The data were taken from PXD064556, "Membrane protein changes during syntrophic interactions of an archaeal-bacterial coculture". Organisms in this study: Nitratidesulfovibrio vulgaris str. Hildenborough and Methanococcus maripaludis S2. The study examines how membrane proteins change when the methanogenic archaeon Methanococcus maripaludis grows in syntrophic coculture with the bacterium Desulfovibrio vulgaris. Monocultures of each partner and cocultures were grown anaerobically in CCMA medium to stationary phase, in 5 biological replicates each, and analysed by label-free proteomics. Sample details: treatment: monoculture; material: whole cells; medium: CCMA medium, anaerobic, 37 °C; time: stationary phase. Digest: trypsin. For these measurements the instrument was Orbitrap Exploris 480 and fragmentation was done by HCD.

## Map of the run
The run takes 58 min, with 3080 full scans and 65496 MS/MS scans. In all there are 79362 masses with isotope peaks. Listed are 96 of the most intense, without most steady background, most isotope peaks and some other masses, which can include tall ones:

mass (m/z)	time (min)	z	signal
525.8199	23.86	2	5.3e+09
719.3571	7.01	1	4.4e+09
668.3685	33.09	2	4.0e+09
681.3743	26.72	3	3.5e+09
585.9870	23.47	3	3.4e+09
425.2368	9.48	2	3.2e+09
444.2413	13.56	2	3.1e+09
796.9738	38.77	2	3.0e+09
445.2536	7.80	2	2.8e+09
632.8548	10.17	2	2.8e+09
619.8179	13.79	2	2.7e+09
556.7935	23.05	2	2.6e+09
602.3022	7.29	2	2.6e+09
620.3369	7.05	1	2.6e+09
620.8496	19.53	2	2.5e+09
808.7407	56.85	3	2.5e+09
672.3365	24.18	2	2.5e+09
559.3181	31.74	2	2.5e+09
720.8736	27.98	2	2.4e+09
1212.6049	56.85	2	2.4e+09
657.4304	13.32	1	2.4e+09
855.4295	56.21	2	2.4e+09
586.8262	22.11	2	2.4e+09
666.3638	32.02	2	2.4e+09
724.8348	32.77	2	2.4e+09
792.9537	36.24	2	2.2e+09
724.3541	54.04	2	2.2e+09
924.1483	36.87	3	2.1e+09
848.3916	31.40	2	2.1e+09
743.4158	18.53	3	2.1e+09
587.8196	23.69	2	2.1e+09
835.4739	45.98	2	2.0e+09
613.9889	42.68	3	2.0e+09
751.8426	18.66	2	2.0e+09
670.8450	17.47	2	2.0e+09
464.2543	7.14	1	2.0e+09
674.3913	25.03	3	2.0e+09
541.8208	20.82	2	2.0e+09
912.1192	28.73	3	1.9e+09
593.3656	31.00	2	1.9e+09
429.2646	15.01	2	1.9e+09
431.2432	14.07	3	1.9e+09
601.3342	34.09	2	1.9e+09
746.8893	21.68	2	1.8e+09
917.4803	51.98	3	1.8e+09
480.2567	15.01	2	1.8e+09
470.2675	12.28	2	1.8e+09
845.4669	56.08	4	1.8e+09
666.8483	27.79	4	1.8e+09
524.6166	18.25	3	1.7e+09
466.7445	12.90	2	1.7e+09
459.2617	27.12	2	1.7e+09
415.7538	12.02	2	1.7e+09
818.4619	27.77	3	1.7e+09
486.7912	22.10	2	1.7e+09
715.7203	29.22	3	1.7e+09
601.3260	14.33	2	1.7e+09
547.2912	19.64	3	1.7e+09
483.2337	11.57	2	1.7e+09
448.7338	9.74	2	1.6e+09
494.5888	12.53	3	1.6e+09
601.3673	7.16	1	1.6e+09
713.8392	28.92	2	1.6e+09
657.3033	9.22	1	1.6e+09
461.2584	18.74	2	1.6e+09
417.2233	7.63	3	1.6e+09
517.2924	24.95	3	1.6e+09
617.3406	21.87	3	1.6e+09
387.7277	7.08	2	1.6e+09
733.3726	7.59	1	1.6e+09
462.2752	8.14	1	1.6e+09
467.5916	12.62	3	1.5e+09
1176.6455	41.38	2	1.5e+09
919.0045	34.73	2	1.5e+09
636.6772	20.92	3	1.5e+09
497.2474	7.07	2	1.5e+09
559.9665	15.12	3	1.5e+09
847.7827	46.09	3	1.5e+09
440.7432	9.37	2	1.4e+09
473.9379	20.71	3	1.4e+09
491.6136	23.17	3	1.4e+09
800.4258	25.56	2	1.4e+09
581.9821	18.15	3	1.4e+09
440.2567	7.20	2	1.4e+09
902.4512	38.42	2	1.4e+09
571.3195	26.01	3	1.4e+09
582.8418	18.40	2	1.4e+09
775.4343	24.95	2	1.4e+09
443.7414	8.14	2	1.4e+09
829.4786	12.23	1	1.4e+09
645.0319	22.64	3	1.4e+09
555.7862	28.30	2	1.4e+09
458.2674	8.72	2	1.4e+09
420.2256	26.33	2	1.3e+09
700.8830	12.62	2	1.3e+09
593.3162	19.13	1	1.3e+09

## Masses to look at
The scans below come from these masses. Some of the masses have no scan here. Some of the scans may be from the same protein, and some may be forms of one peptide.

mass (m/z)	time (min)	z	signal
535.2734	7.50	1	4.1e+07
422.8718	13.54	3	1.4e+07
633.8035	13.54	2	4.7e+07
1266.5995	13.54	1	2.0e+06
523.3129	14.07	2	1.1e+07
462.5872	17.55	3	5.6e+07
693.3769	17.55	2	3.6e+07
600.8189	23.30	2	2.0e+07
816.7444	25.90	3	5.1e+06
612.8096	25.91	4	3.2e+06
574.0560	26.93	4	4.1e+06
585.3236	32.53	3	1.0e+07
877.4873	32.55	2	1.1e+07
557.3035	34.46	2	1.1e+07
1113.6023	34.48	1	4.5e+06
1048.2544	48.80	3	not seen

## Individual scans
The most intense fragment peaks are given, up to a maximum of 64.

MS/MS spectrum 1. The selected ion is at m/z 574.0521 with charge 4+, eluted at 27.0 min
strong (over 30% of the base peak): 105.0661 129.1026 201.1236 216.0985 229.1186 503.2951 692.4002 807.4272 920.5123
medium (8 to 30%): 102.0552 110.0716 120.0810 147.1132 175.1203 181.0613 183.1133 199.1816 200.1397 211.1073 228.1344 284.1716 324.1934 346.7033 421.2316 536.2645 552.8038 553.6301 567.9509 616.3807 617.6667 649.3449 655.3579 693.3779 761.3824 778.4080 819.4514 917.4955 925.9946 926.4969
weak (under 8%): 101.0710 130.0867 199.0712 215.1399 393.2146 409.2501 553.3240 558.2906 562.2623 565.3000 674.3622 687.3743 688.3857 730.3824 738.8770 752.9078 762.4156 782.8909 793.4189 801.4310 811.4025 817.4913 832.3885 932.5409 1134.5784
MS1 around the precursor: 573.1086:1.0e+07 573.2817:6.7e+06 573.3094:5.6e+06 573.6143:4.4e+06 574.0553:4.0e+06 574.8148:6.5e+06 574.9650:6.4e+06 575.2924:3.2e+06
Labelled peaks:
- y1 +K, 147.1132
- y2 +H, 284.1716
- y3 +H, 421.2316
- y4 +D, 536.2645
- y5 +I, 649.3449
- y7 +GI, 819.4514
- y8 +I, 932.5409
- y16²⁺, 925.9946
- y16³⁺, 617.6667
- y17³⁺ +L, 655.3579
- y18³⁺ +N, 693.3779
- b2 +SQ, 216.0985
- y1-H2O, 129.1026
- y1-NH3, 130.0867
- y7-H2O, 801.4310
- b2-NH3, 199.0712
- Imm-Q, 101.0710
- Imm-H, 110.0716
- Imm-F, 120.0810
- y16²⁺ isotope, 926.4969
Peptide: SQNLDDFDKGKLIGIIDHHK (0.90)

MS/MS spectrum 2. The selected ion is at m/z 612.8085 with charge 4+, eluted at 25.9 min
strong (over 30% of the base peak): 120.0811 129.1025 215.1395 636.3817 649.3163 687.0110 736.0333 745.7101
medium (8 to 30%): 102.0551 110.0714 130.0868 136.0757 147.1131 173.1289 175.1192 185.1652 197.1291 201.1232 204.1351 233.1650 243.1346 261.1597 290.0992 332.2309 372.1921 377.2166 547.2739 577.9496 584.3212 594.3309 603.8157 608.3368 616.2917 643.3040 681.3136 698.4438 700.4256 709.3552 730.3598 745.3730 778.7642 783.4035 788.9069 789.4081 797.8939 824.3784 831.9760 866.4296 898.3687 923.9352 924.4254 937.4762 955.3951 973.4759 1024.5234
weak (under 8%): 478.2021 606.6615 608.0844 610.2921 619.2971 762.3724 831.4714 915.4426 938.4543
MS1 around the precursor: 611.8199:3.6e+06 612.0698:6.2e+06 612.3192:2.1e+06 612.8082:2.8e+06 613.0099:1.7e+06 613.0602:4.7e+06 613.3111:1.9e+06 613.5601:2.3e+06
Labelled peaks:
- y1 +K, 147.1131
- y2 +G, 204.1351
- y3 +K, 332.2309
- y5 +FD, 594.3309
- y6 +D, 709.3552
- y7 +D, 824.3784
- y8 +L, 937.4762
- y13²⁺, 762.3724
- y14²⁺ +A, 797.8939
- y15²⁺ +H, 866.4296
- y15³⁺, 577.9496
- y16²⁺ +D, 923.9352
- y16³⁺, 616.2917
- y17²⁺ +V, 973.4759
- y17³⁺, 649.3163
- y18³⁺ +L, 687.0110
- y19³⁺ +F, 736.0333
- b2 +EL, 243.1346
- y1-H2O, 129.1025
- y1-NH3, 130.0868
- b3-H2O, 372.1921
- a1, 102.0551
- a2, 215.1395
- internal LF-CO, 233.1650
- internal LF, 261.1597
- Imm-H, 110.0714
- Imm-F, 120.0811
Peptide: ELFLVDHAEKSQNLDDFDKGK (0.99)

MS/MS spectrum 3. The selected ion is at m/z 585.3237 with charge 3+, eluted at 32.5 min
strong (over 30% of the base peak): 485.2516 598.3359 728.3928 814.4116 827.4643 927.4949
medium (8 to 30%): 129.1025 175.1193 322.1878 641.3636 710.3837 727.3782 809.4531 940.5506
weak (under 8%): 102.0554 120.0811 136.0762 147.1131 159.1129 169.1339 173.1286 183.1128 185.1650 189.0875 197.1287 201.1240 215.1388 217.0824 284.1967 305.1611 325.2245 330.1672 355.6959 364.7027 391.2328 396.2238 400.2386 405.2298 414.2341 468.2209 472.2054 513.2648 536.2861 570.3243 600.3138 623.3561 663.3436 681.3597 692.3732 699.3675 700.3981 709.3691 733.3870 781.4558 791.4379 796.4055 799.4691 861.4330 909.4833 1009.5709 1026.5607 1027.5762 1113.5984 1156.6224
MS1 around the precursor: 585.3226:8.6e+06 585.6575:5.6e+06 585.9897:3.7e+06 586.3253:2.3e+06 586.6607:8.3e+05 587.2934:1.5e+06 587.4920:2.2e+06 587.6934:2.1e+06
Labelled peaks:
- y1 +R, 175.1193
- y2 +F, 322.1878
- y3 +Y, 485.2516
- y4 +L, 598.3359
- y5 +E, 727.3782
- y6 +S, 814.4116
- y7 +I, 927.4949
- y8 +V, 1026.5607
- y9 +S, 1113.5984
- b3 +KPV, 325.2245
- b6 +GST, 570.3243
- b7 +A, 641.3636
- b8 +S, 728.3928
- b8²⁺, 364.7027
- b9 +V, 827.4643
- b9²⁺, 414.2341
- b10 +I, 940.5506
- b11 +S, 1027.5762
- b12 +E, 1156.6224
- y2-NH3, 305.1611
- y3-NH3, 468.2209
- y5-H2O, 709.3691
- y6-H2O, 796.4055
- y7-H2O, 909.4833
- b4-NH3²⁺, 183.1128
- b7-H2O, 623.3561
- b8-H2O, 710.3837
- b8-H2O²⁺, 355.6959
- b9-H2O, 809.4531
- b9-H2O²⁺, 405.2298
- b11-H2O, 1009.5709
- a8, 700.3981
- a9, 799.4691
- internal PV-CO, 169.1339
- internal IS-CO, 173.1286
- internal ST, 189.0875
- internal PV, 197.1287
- internal IS, 201.1240
- internal SE, 217.0824
- internal ISE, 330.1672
- internal PVGSTA, 513.2648
- Imm-E, 102.0554
- Imm-F, 120.0811
- Imm-Y, 136.0762
Peptide: KPVGSTASVISELYFR (0.99)

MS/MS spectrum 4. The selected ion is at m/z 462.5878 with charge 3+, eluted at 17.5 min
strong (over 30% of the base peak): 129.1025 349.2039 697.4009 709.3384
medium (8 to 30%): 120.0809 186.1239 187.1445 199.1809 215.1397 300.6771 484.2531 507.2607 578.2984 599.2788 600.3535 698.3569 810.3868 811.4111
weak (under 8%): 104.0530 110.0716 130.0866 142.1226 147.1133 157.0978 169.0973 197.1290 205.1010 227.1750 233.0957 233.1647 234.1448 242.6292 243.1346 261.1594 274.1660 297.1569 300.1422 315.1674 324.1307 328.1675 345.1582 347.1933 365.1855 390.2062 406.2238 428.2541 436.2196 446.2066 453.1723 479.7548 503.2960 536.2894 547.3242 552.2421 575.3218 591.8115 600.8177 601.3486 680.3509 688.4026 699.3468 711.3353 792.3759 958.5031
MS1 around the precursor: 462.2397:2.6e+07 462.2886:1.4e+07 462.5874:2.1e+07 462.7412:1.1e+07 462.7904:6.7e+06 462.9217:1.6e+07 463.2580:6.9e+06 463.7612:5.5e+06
Labelled peaks:
- y1 +K, 147.1133
- y3 +AE, 347.1933
- y4 +H, 484.2531
- y4²⁺, 242.6292
- y5 +D, 599.2788
- y5²⁺, 300.1422
- y6 +V, 698.3569
- y7²⁺ +L, 406.2238
- y8 +F, 958.5031
- y8²⁺, 479.7548
- y9²⁺ +L, 536.2894
- y10²⁺ +E, 600.8177
- b2 +GK, 186.1239
- b3 +E, 315.1674
- b4 +L, 428.2541
- b5 +F, 575.3218
- b6 +L, 688.4026
- y1-H2O, 129.1025
- y1-NH3, 130.0866
- y10-H2O²⁺, 591.8115
- b2-NH3, 169.0973
- b3-H2O, 297.1569
- a5, 547.3242
- internal DHA, 324.1307
- internal ELF, 390.2062
- internal DHAE, 453.1723
- Imm-H, 110.0716
- Imm-F, 120.0809
Peptide: GKELFLVDHAEK (0.99)
Probably co-isolated: ITMAAAMSK [z=2] - b2 215.1397, y2 234.1448, y3 365.1855, y5 507.2607, y6 578.2984, y7 709.3384, y8 810.3868

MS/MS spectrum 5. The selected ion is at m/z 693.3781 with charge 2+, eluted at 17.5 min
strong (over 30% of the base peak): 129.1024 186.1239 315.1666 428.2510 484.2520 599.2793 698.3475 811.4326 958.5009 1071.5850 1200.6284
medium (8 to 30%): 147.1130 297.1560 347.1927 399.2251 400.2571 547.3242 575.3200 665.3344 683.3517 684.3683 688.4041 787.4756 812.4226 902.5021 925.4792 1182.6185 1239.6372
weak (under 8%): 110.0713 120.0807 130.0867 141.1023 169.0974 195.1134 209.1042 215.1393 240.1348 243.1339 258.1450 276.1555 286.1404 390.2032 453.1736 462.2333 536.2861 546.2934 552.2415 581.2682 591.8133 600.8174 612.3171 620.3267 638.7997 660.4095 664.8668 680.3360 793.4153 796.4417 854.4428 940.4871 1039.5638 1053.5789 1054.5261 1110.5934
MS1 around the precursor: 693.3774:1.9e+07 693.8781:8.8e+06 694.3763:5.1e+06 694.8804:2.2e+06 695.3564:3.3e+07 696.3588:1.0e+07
The same neutral mass as scan 4, at another charge and at about the same time. Recurring here: scan 4's b6, y1, y3, y4, y5, y6, y8 and y10²⁺.
Labelled peaks:
- y1 +K, 147.1130
- y2 +E, 276.1555
- y3 +A, 347.1927
- y4 +H, 484.2520
- y5 +D, 599.2793
- y6 +V, 698.3475
- y7 +L, 811.4326
- y8 +F, 958.5009
- y9 +L, 1071.5850
- y10 +E, 1200.6284
- y10²⁺, 600.8174
- y11²⁺ +K, 664.8668
- b2 +GK, 186.1239
- b3 +E, 315.1666
- b4 +L, 428.2510
- b5 +F, 575.3200
- b6 +L, 688.4041
- b7 +V, 787.4756
- b8 +D, 902.5021
- b9 +H, 1039.5638
- b10 +A, 1110.5934
- b11 +E, 1239.6372
- b11²⁺, 620.3267
- y1-H2O, 129.1024
- y1-NH3, 130.0867
- y2-H2O, 258.1450
- y5-H2O, 581.2682
- y6-H2O, 680.3360
- y7-H2O, 793.4153
- y8-H2O, 940.4871
- y9-H2O, 1053.5789
- y10-H2O, 1182.6185
- y10-H2O²⁺, 591.8133
- b2-NH3, 169.0974
- b3-H2O, 297.1560
- a4, 400.2571
- a5, 547.3242
- a6, 660.4095
- parent-H2O²⁺, 684.3683
- internal HA, 209.1042
- internal EL-CO, 215.1393
- internal EL, 243.1339
- internal ELF, 390.2032
- internal DHAE, 453.1736
- Imm-H, 110.0713
- Imm-F, 120.0807
Peptide: GKELFLVDHAEK (0.99)

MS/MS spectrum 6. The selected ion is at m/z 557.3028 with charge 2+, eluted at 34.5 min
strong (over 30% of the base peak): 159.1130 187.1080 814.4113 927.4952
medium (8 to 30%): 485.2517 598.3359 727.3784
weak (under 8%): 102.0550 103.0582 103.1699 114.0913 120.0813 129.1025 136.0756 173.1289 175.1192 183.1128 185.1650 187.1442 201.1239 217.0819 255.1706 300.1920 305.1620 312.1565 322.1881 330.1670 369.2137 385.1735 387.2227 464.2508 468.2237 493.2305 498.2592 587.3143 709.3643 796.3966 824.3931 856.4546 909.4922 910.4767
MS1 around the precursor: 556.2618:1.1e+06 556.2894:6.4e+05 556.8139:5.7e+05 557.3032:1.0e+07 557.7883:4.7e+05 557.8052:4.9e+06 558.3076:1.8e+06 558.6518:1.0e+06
Relative to scan 3, this peptide measures about 640.36 Da lighter. The peaks in common include scan 3's y1, y2, y3, y4, y5, y6 and y7. Shifted by that mass: that scan's b9 to 187.1080 (b2 here), b10 to 300.1920 (b3 here), b11 to 387.2227 (b4 here).
Labelled peaks:
- y1 +R, 175.1192
- y2 +F, 322.1881
- y3 +Y, 485.2517
- y4 +L, 598.3359
- y5 +E, 727.3784
- y6 +S, 814.4113
- y7 +I, 927.4952
- y7²⁺, 464.2508
- b2 +SV, 187.1080
- b3 +I, 300.1920
- b4 +S, 387.2227
- y2-NH3, 305.1620
- y3-NH3, 468.2237
- y5-H2O, 709.3643
- y6-H2O, 796.3966
- y7-H2O, 909.4922
- y7-NH3, 910.4767
- b4-H2O, 369.2137
- b5-H2O, 498.2592
- a2, 159.1130
- internal IS-CO, 173.1289
- internal IS-H2O, 183.1128
- internal IS, 201.1239
- internal SE, 217.0819
- internal ISE-H2O, 312.1565
- internal ISE, 330.1670
- internal SELY, 493.2305
- Imm-E, 102.0550
- Imm-F, 120.0813
- Imm-Y, 136.0756
Peptide: SVISELYFR (0.99)

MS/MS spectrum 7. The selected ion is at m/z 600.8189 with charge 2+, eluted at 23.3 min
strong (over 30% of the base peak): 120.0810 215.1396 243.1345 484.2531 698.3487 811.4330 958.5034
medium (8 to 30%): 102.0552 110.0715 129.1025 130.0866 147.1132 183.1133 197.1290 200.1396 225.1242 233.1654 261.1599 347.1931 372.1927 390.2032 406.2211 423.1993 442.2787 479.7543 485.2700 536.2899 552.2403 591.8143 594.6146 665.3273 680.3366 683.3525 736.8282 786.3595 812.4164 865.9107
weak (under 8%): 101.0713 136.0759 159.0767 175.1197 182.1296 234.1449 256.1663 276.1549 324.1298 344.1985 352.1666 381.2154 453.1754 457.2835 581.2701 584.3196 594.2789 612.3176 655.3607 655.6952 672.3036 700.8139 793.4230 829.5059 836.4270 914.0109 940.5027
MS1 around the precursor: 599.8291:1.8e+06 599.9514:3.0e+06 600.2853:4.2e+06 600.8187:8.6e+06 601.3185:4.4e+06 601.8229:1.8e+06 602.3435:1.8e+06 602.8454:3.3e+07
Against scan 4, this peptide measures about 185.12 Da lighter. Recurring here: that scan's y1, y3, y4, y6, y7²⁺, y8 and y8²⁺. Moved by the same mass: that scan's b4 to 243.1345 (b2 here), b5 to 390.2032 (b3 here).
Labelled peaks:
- y1 +K, 147.1132
- y2 +E, 276.1549
- y3 +A, 347.1931
- y4 +H, 484.2531
- y6 +VD, 698.3487
- y7 +L, 811.4330
- y7²⁺, 406.2211
- y8 +F, 958.5034
- y8²⁺, 479.7543
- b2 +EL, 243.1345
- b3 +F, 390.2032
- y1-H2O, 129.1025
- y1-NH3, 130.0866
- y5-H2O, 581.2701
- y6-H2O, 680.3366
- y7-H2O, 793.4230
- b2-H2O, 225.1242
- b3-H2O, 372.1927
- b7-H2O, 836.4270
- a1, 102.0552
- a2, 215.1396
- parent-H2O²⁺, 591.8143
- internal LF-CO, 233.1654
- internal LF, 261.1599
- internal DHA, 324.1298
- internal VDHA, 423.1993
- internal DHAE, 453.1754
- Imm-H, 110.0715
- Imm-F, 120.0810
Peptide: ELFLVDHAEK (0.99)

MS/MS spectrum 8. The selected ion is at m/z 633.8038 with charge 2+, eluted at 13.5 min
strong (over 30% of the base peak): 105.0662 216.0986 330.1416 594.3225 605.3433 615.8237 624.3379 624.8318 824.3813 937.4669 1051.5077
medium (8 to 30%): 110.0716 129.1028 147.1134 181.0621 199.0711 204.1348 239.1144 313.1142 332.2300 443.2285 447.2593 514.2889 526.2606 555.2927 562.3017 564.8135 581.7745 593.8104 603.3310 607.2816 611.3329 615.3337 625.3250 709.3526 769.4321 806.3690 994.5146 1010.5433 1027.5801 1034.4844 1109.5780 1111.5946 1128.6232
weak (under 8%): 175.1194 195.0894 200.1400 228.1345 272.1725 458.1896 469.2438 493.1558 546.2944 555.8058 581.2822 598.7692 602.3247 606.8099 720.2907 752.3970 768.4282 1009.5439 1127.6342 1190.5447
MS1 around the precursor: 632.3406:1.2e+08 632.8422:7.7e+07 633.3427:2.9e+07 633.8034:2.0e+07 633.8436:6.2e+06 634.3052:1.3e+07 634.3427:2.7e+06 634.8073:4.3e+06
Relative to scan 2, the neutral mass is about 1181.61 Da lighter. The peaks in common include that scan's y1, y2, y3, y5, y6, y7 and y8.
Labelled peaks:
- y1 +K, 147.1134
- y2 +G, 204.1348
- y3 +K, 332.2300
- y4 +D, 447.2593
- y5 +F, 594.3225
- y6 +D, 709.3526
- y7 +D, 824.3813
- y8 +L, 937.4669
- y9 +N, 1051.5077
- y9²⁺, 526.2606
- b2 +SQ, 216.0986
- b3 +N, 330.1416
- b4 +L, 443.2285
- y1-H2O, 129.1028
- y7-H2O, 806.3690
- y9-NH3, 1034.4844
- y10-H2O²⁺, 581.2822
- y10-NH3²⁺, 581.7745
- b2-NH3, 199.0711
- b3-NH3, 313.1142
- internal NL-CO, 200.1400
- internal NL, 228.1345
- internal NLDD, 458.1896
- internal DDFD, 493.1558
Peptide: SQNLDDFDKGK (0.99)

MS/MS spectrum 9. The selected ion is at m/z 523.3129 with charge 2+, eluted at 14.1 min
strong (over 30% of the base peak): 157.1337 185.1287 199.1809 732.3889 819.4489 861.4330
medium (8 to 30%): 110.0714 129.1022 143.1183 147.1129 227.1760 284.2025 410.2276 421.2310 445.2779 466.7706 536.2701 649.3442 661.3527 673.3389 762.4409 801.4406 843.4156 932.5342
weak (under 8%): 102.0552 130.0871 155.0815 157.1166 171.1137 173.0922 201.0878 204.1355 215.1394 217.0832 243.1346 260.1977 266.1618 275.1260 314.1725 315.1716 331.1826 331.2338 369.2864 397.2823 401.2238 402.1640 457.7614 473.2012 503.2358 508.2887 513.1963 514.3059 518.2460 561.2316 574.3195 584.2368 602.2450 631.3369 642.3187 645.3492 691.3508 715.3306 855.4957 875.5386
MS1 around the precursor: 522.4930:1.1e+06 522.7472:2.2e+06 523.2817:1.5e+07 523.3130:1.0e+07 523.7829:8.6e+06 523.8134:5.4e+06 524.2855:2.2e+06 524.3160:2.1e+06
Compared with scan 1, the neutral mass is about 1247.57 Da lighter. Recurring here: that scan's y1, y3, y5, y7 and y8.
Labelled peaks:
- y1 +K, 147.1129
- y3 +HH, 421.2310
- y5 +ID, 649.3442
- y7 +GI, 819.4489
- y7²⁺, 410.2276
- y8 +I, 932.5342
- y8²⁺, 466.7706
- b2 +LI, 227.1760
- b4 +GI, 397.2823
- y1-H2O, 129.1022
- y1-NH3, 130.0871
- y2-H2O, 266.1618
- y4-H2O, 518.2460
- y5-H2O, 631.3369
- y7-H2O, 801.4406
- y7-H2O²⁺, 401.2238
- y8-H2O²⁺, 457.7614
- a2, 199.1809
- a4, 369.2864
- parent-H2O²⁺, 514.3059
- internal IG-CO, 143.1183
- internal IG, 171.1137
- internal HH, 275.1260
- internal IDHH, 503.2358
- Imm-H, 110.0714
Peptide: LIGIIDHHK (0.99)
Probably co-isolated: AIEASENALK [z=2] - b2 185.1287, y2 260.1977, b3 314.1725, y3 331.2338, y4 445.2779, y5 574.3195, y6 661.3527, b7 715.3306, y7 732.3889, y8 861.4330

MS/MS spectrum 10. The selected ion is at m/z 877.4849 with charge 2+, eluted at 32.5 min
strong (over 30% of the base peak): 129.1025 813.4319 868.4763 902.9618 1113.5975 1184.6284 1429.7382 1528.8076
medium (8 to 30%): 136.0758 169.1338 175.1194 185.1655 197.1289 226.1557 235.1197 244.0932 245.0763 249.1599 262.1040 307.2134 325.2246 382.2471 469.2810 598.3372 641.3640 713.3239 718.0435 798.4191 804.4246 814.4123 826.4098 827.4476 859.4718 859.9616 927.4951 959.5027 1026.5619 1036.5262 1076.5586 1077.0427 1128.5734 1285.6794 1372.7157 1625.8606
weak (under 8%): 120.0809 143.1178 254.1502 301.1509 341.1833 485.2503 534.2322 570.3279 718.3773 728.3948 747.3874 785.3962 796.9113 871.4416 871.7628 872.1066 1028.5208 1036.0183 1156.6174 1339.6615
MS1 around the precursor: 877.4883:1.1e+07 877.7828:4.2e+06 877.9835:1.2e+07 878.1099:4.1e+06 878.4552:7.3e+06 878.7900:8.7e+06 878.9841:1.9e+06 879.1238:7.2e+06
Same neutral mass as scan 3, at another charge and at about the same time. The peaks in common include that scan's b12, y1, y3, y4, y6, y7, y8 and y9.
Labelled peaks:
- y1 +R, 175.1194
- y3 +YF, 485.2503
- y4 +L, 598.3372
- y6 +SE, 814.4123
- y7 +I, 927.4951
- y8 +V, 1026.5619
- y9 +S, 1113.5975
- y10 +A, 1184.6284
- y11 +T, 1285.6794
- y12 +S, 1372.7157
- y13 +G, 1429.7382
- y14 +V, 1528.8076
- y15 +P, 1625.8606
- y15²⁺, 813.4319
- b2 +KP, 226.1557
- b3 +V, 325.2246
- b4 +G, 382.2471
- b5 +S, 469.2810
- b6 +T, 570.3279
- b7 +A, 641.3640
- b8 +S, 728.3948
- b12, 1156.6174
- y15-H2O²⁺, 804.4246
- b3-H2O, 307.2134
- parent-H2O²⁺, 868.4763
- internal PV-CO, 169.1338
- internal PV, 197.1289
- internal PVG, 254.1502
- internal PVGS, 341.1833
- Imm-F, 120.0809
- Imm-Y, 136.0758
Peptide: KPVGSTASVISELYFR (0.99)

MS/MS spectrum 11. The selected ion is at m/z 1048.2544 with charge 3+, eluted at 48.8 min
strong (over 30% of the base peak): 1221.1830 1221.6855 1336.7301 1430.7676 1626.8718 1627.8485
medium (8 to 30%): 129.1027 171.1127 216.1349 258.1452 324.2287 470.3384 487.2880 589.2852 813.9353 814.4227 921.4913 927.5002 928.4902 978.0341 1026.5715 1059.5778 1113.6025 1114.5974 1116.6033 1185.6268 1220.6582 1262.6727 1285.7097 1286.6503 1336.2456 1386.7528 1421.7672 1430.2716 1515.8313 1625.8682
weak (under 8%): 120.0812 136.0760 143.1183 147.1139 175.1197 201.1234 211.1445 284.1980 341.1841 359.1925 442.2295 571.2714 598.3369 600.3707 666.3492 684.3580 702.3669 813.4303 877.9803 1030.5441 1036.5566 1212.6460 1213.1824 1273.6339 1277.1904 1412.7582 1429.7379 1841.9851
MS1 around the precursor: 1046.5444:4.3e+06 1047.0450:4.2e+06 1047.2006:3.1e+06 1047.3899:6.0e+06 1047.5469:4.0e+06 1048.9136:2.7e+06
Labelled peaks:
- y1 +R, 175.1197
- y4 +LYF, 598.3369
- y6 +SE, 814.4227
- y7 +I, 927.5002
- y8 +V, 1026.5715
- y9 +S, 1113.6025
- y13, 1429.7379
- y15 +PV, 1625.8682
- y15²⁺, 813.4303
- y22²⁺, 1220.6582
- b2 +IG, 171.1127
- b3 +I, 284.1980
- b7, 702.3669
- b7-H2O, 684.3580
- a2, 143.1183
- Imm-F, 120.0812
- Imm-Y, 136.0760
- y15²⁺ isotope, 813.9353
- y9 isotope, 1114.5974
- y15 isotope, 1626.8718
Peptide: IGISTTEPIIYLSKPVGSTASVISELYFR with an M+1 precursor (0.90)

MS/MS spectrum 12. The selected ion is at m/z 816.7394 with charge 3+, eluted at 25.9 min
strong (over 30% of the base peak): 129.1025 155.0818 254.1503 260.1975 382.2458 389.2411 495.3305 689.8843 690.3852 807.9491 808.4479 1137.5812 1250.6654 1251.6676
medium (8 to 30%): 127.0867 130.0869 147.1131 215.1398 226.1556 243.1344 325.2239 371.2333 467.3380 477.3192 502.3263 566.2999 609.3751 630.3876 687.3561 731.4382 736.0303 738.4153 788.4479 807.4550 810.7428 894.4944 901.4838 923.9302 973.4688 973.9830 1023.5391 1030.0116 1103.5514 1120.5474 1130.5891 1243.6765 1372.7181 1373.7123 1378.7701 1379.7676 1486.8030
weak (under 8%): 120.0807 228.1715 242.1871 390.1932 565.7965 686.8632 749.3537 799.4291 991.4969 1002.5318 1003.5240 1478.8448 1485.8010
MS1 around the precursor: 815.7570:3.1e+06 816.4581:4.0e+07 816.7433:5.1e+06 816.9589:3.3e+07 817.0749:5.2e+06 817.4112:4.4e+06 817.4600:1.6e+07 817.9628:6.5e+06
Same neutral mass as scan 2, at another charge and at about the same time. The peaks in common include that scan's b2, y1, y16²⁺, y17²⁺ and y19³⁺.
Labelled peaks:
- y1 +K, 147.1131
- y16²⁺, 923.9302
- y17²⁺ +V, 973.4688
- y18²⁺ +L, 1030.0116
- y19²⁺ +F, 1103.5514
- y19³⁺, 736.0303
- b2 +EL, 243.1344
- y1-H2O, 129.1025
- y1-NH3, 130.0869
- a2, 215.1398
- parent-H2O³⁺, 810.7428
- Imm-F, 120.0807
Peptide: ELFLVDHAEKSQNLDDFDKGK (0.90)
Probably co-isolated: GPVKINEYTQIELK [z=2] - b2 155.0818, b3 254.1503, y2 260.1975, b4 382.2458, y3 389.2411, b5 495.3305, y4 502.3263, b6 609.3751, y5 630.3876, b7 738.4153, y7 894.4944, b8 901.4838, b9 1002.5318, y8 1023.5391, b10 1130.5891, y9 1137.5812, b11 1243.6765, y10 1250.6654, b12 1372.7181, y11 1378.7701, b13 1485.8010

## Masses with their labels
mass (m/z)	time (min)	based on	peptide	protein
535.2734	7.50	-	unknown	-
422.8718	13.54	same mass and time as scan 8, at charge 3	SQNLDDFDKGK	ppaC
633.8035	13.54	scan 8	SQNLDDFDKGK	ppaC
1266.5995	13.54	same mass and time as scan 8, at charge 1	SQNLDDFDKGK	ppaC
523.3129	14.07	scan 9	LIGIIDHHK	ppaC
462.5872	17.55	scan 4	GKELFLVDHAEK	ppaC
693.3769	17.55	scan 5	GKELFLVDHAEK	ppaC
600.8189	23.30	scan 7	ELFLVDHAEK	ppaC
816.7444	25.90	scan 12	ELFLVDHAEKSQNLDDFDKGK	ppaC
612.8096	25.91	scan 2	ELFLVDHAEKSQNLDDFDKGK	ppaC
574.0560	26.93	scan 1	SQNLDDFDKGKLIGIIDHHK	ppaC
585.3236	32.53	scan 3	KPVGSTASVISELYFR	ppaC
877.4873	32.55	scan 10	KPVGSTASVISELYFR	ppaC
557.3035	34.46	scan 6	SVISELYFR	ppaC
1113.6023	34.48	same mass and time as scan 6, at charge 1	SVISELYFR	ppaC
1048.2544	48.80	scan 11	IGISTTEPIIYLSKPVGSTASVISELYFR with an M+1 precursor	ppaC

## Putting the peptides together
- Scans 1, 2, 3, 4, 5, 6, 7, 8, 9, 10, 11 and 12: 9 peptides of inorganic diphosphatase (ppaC, Q6M0Q0). These scans cover residues 59-119 of its 307 residues.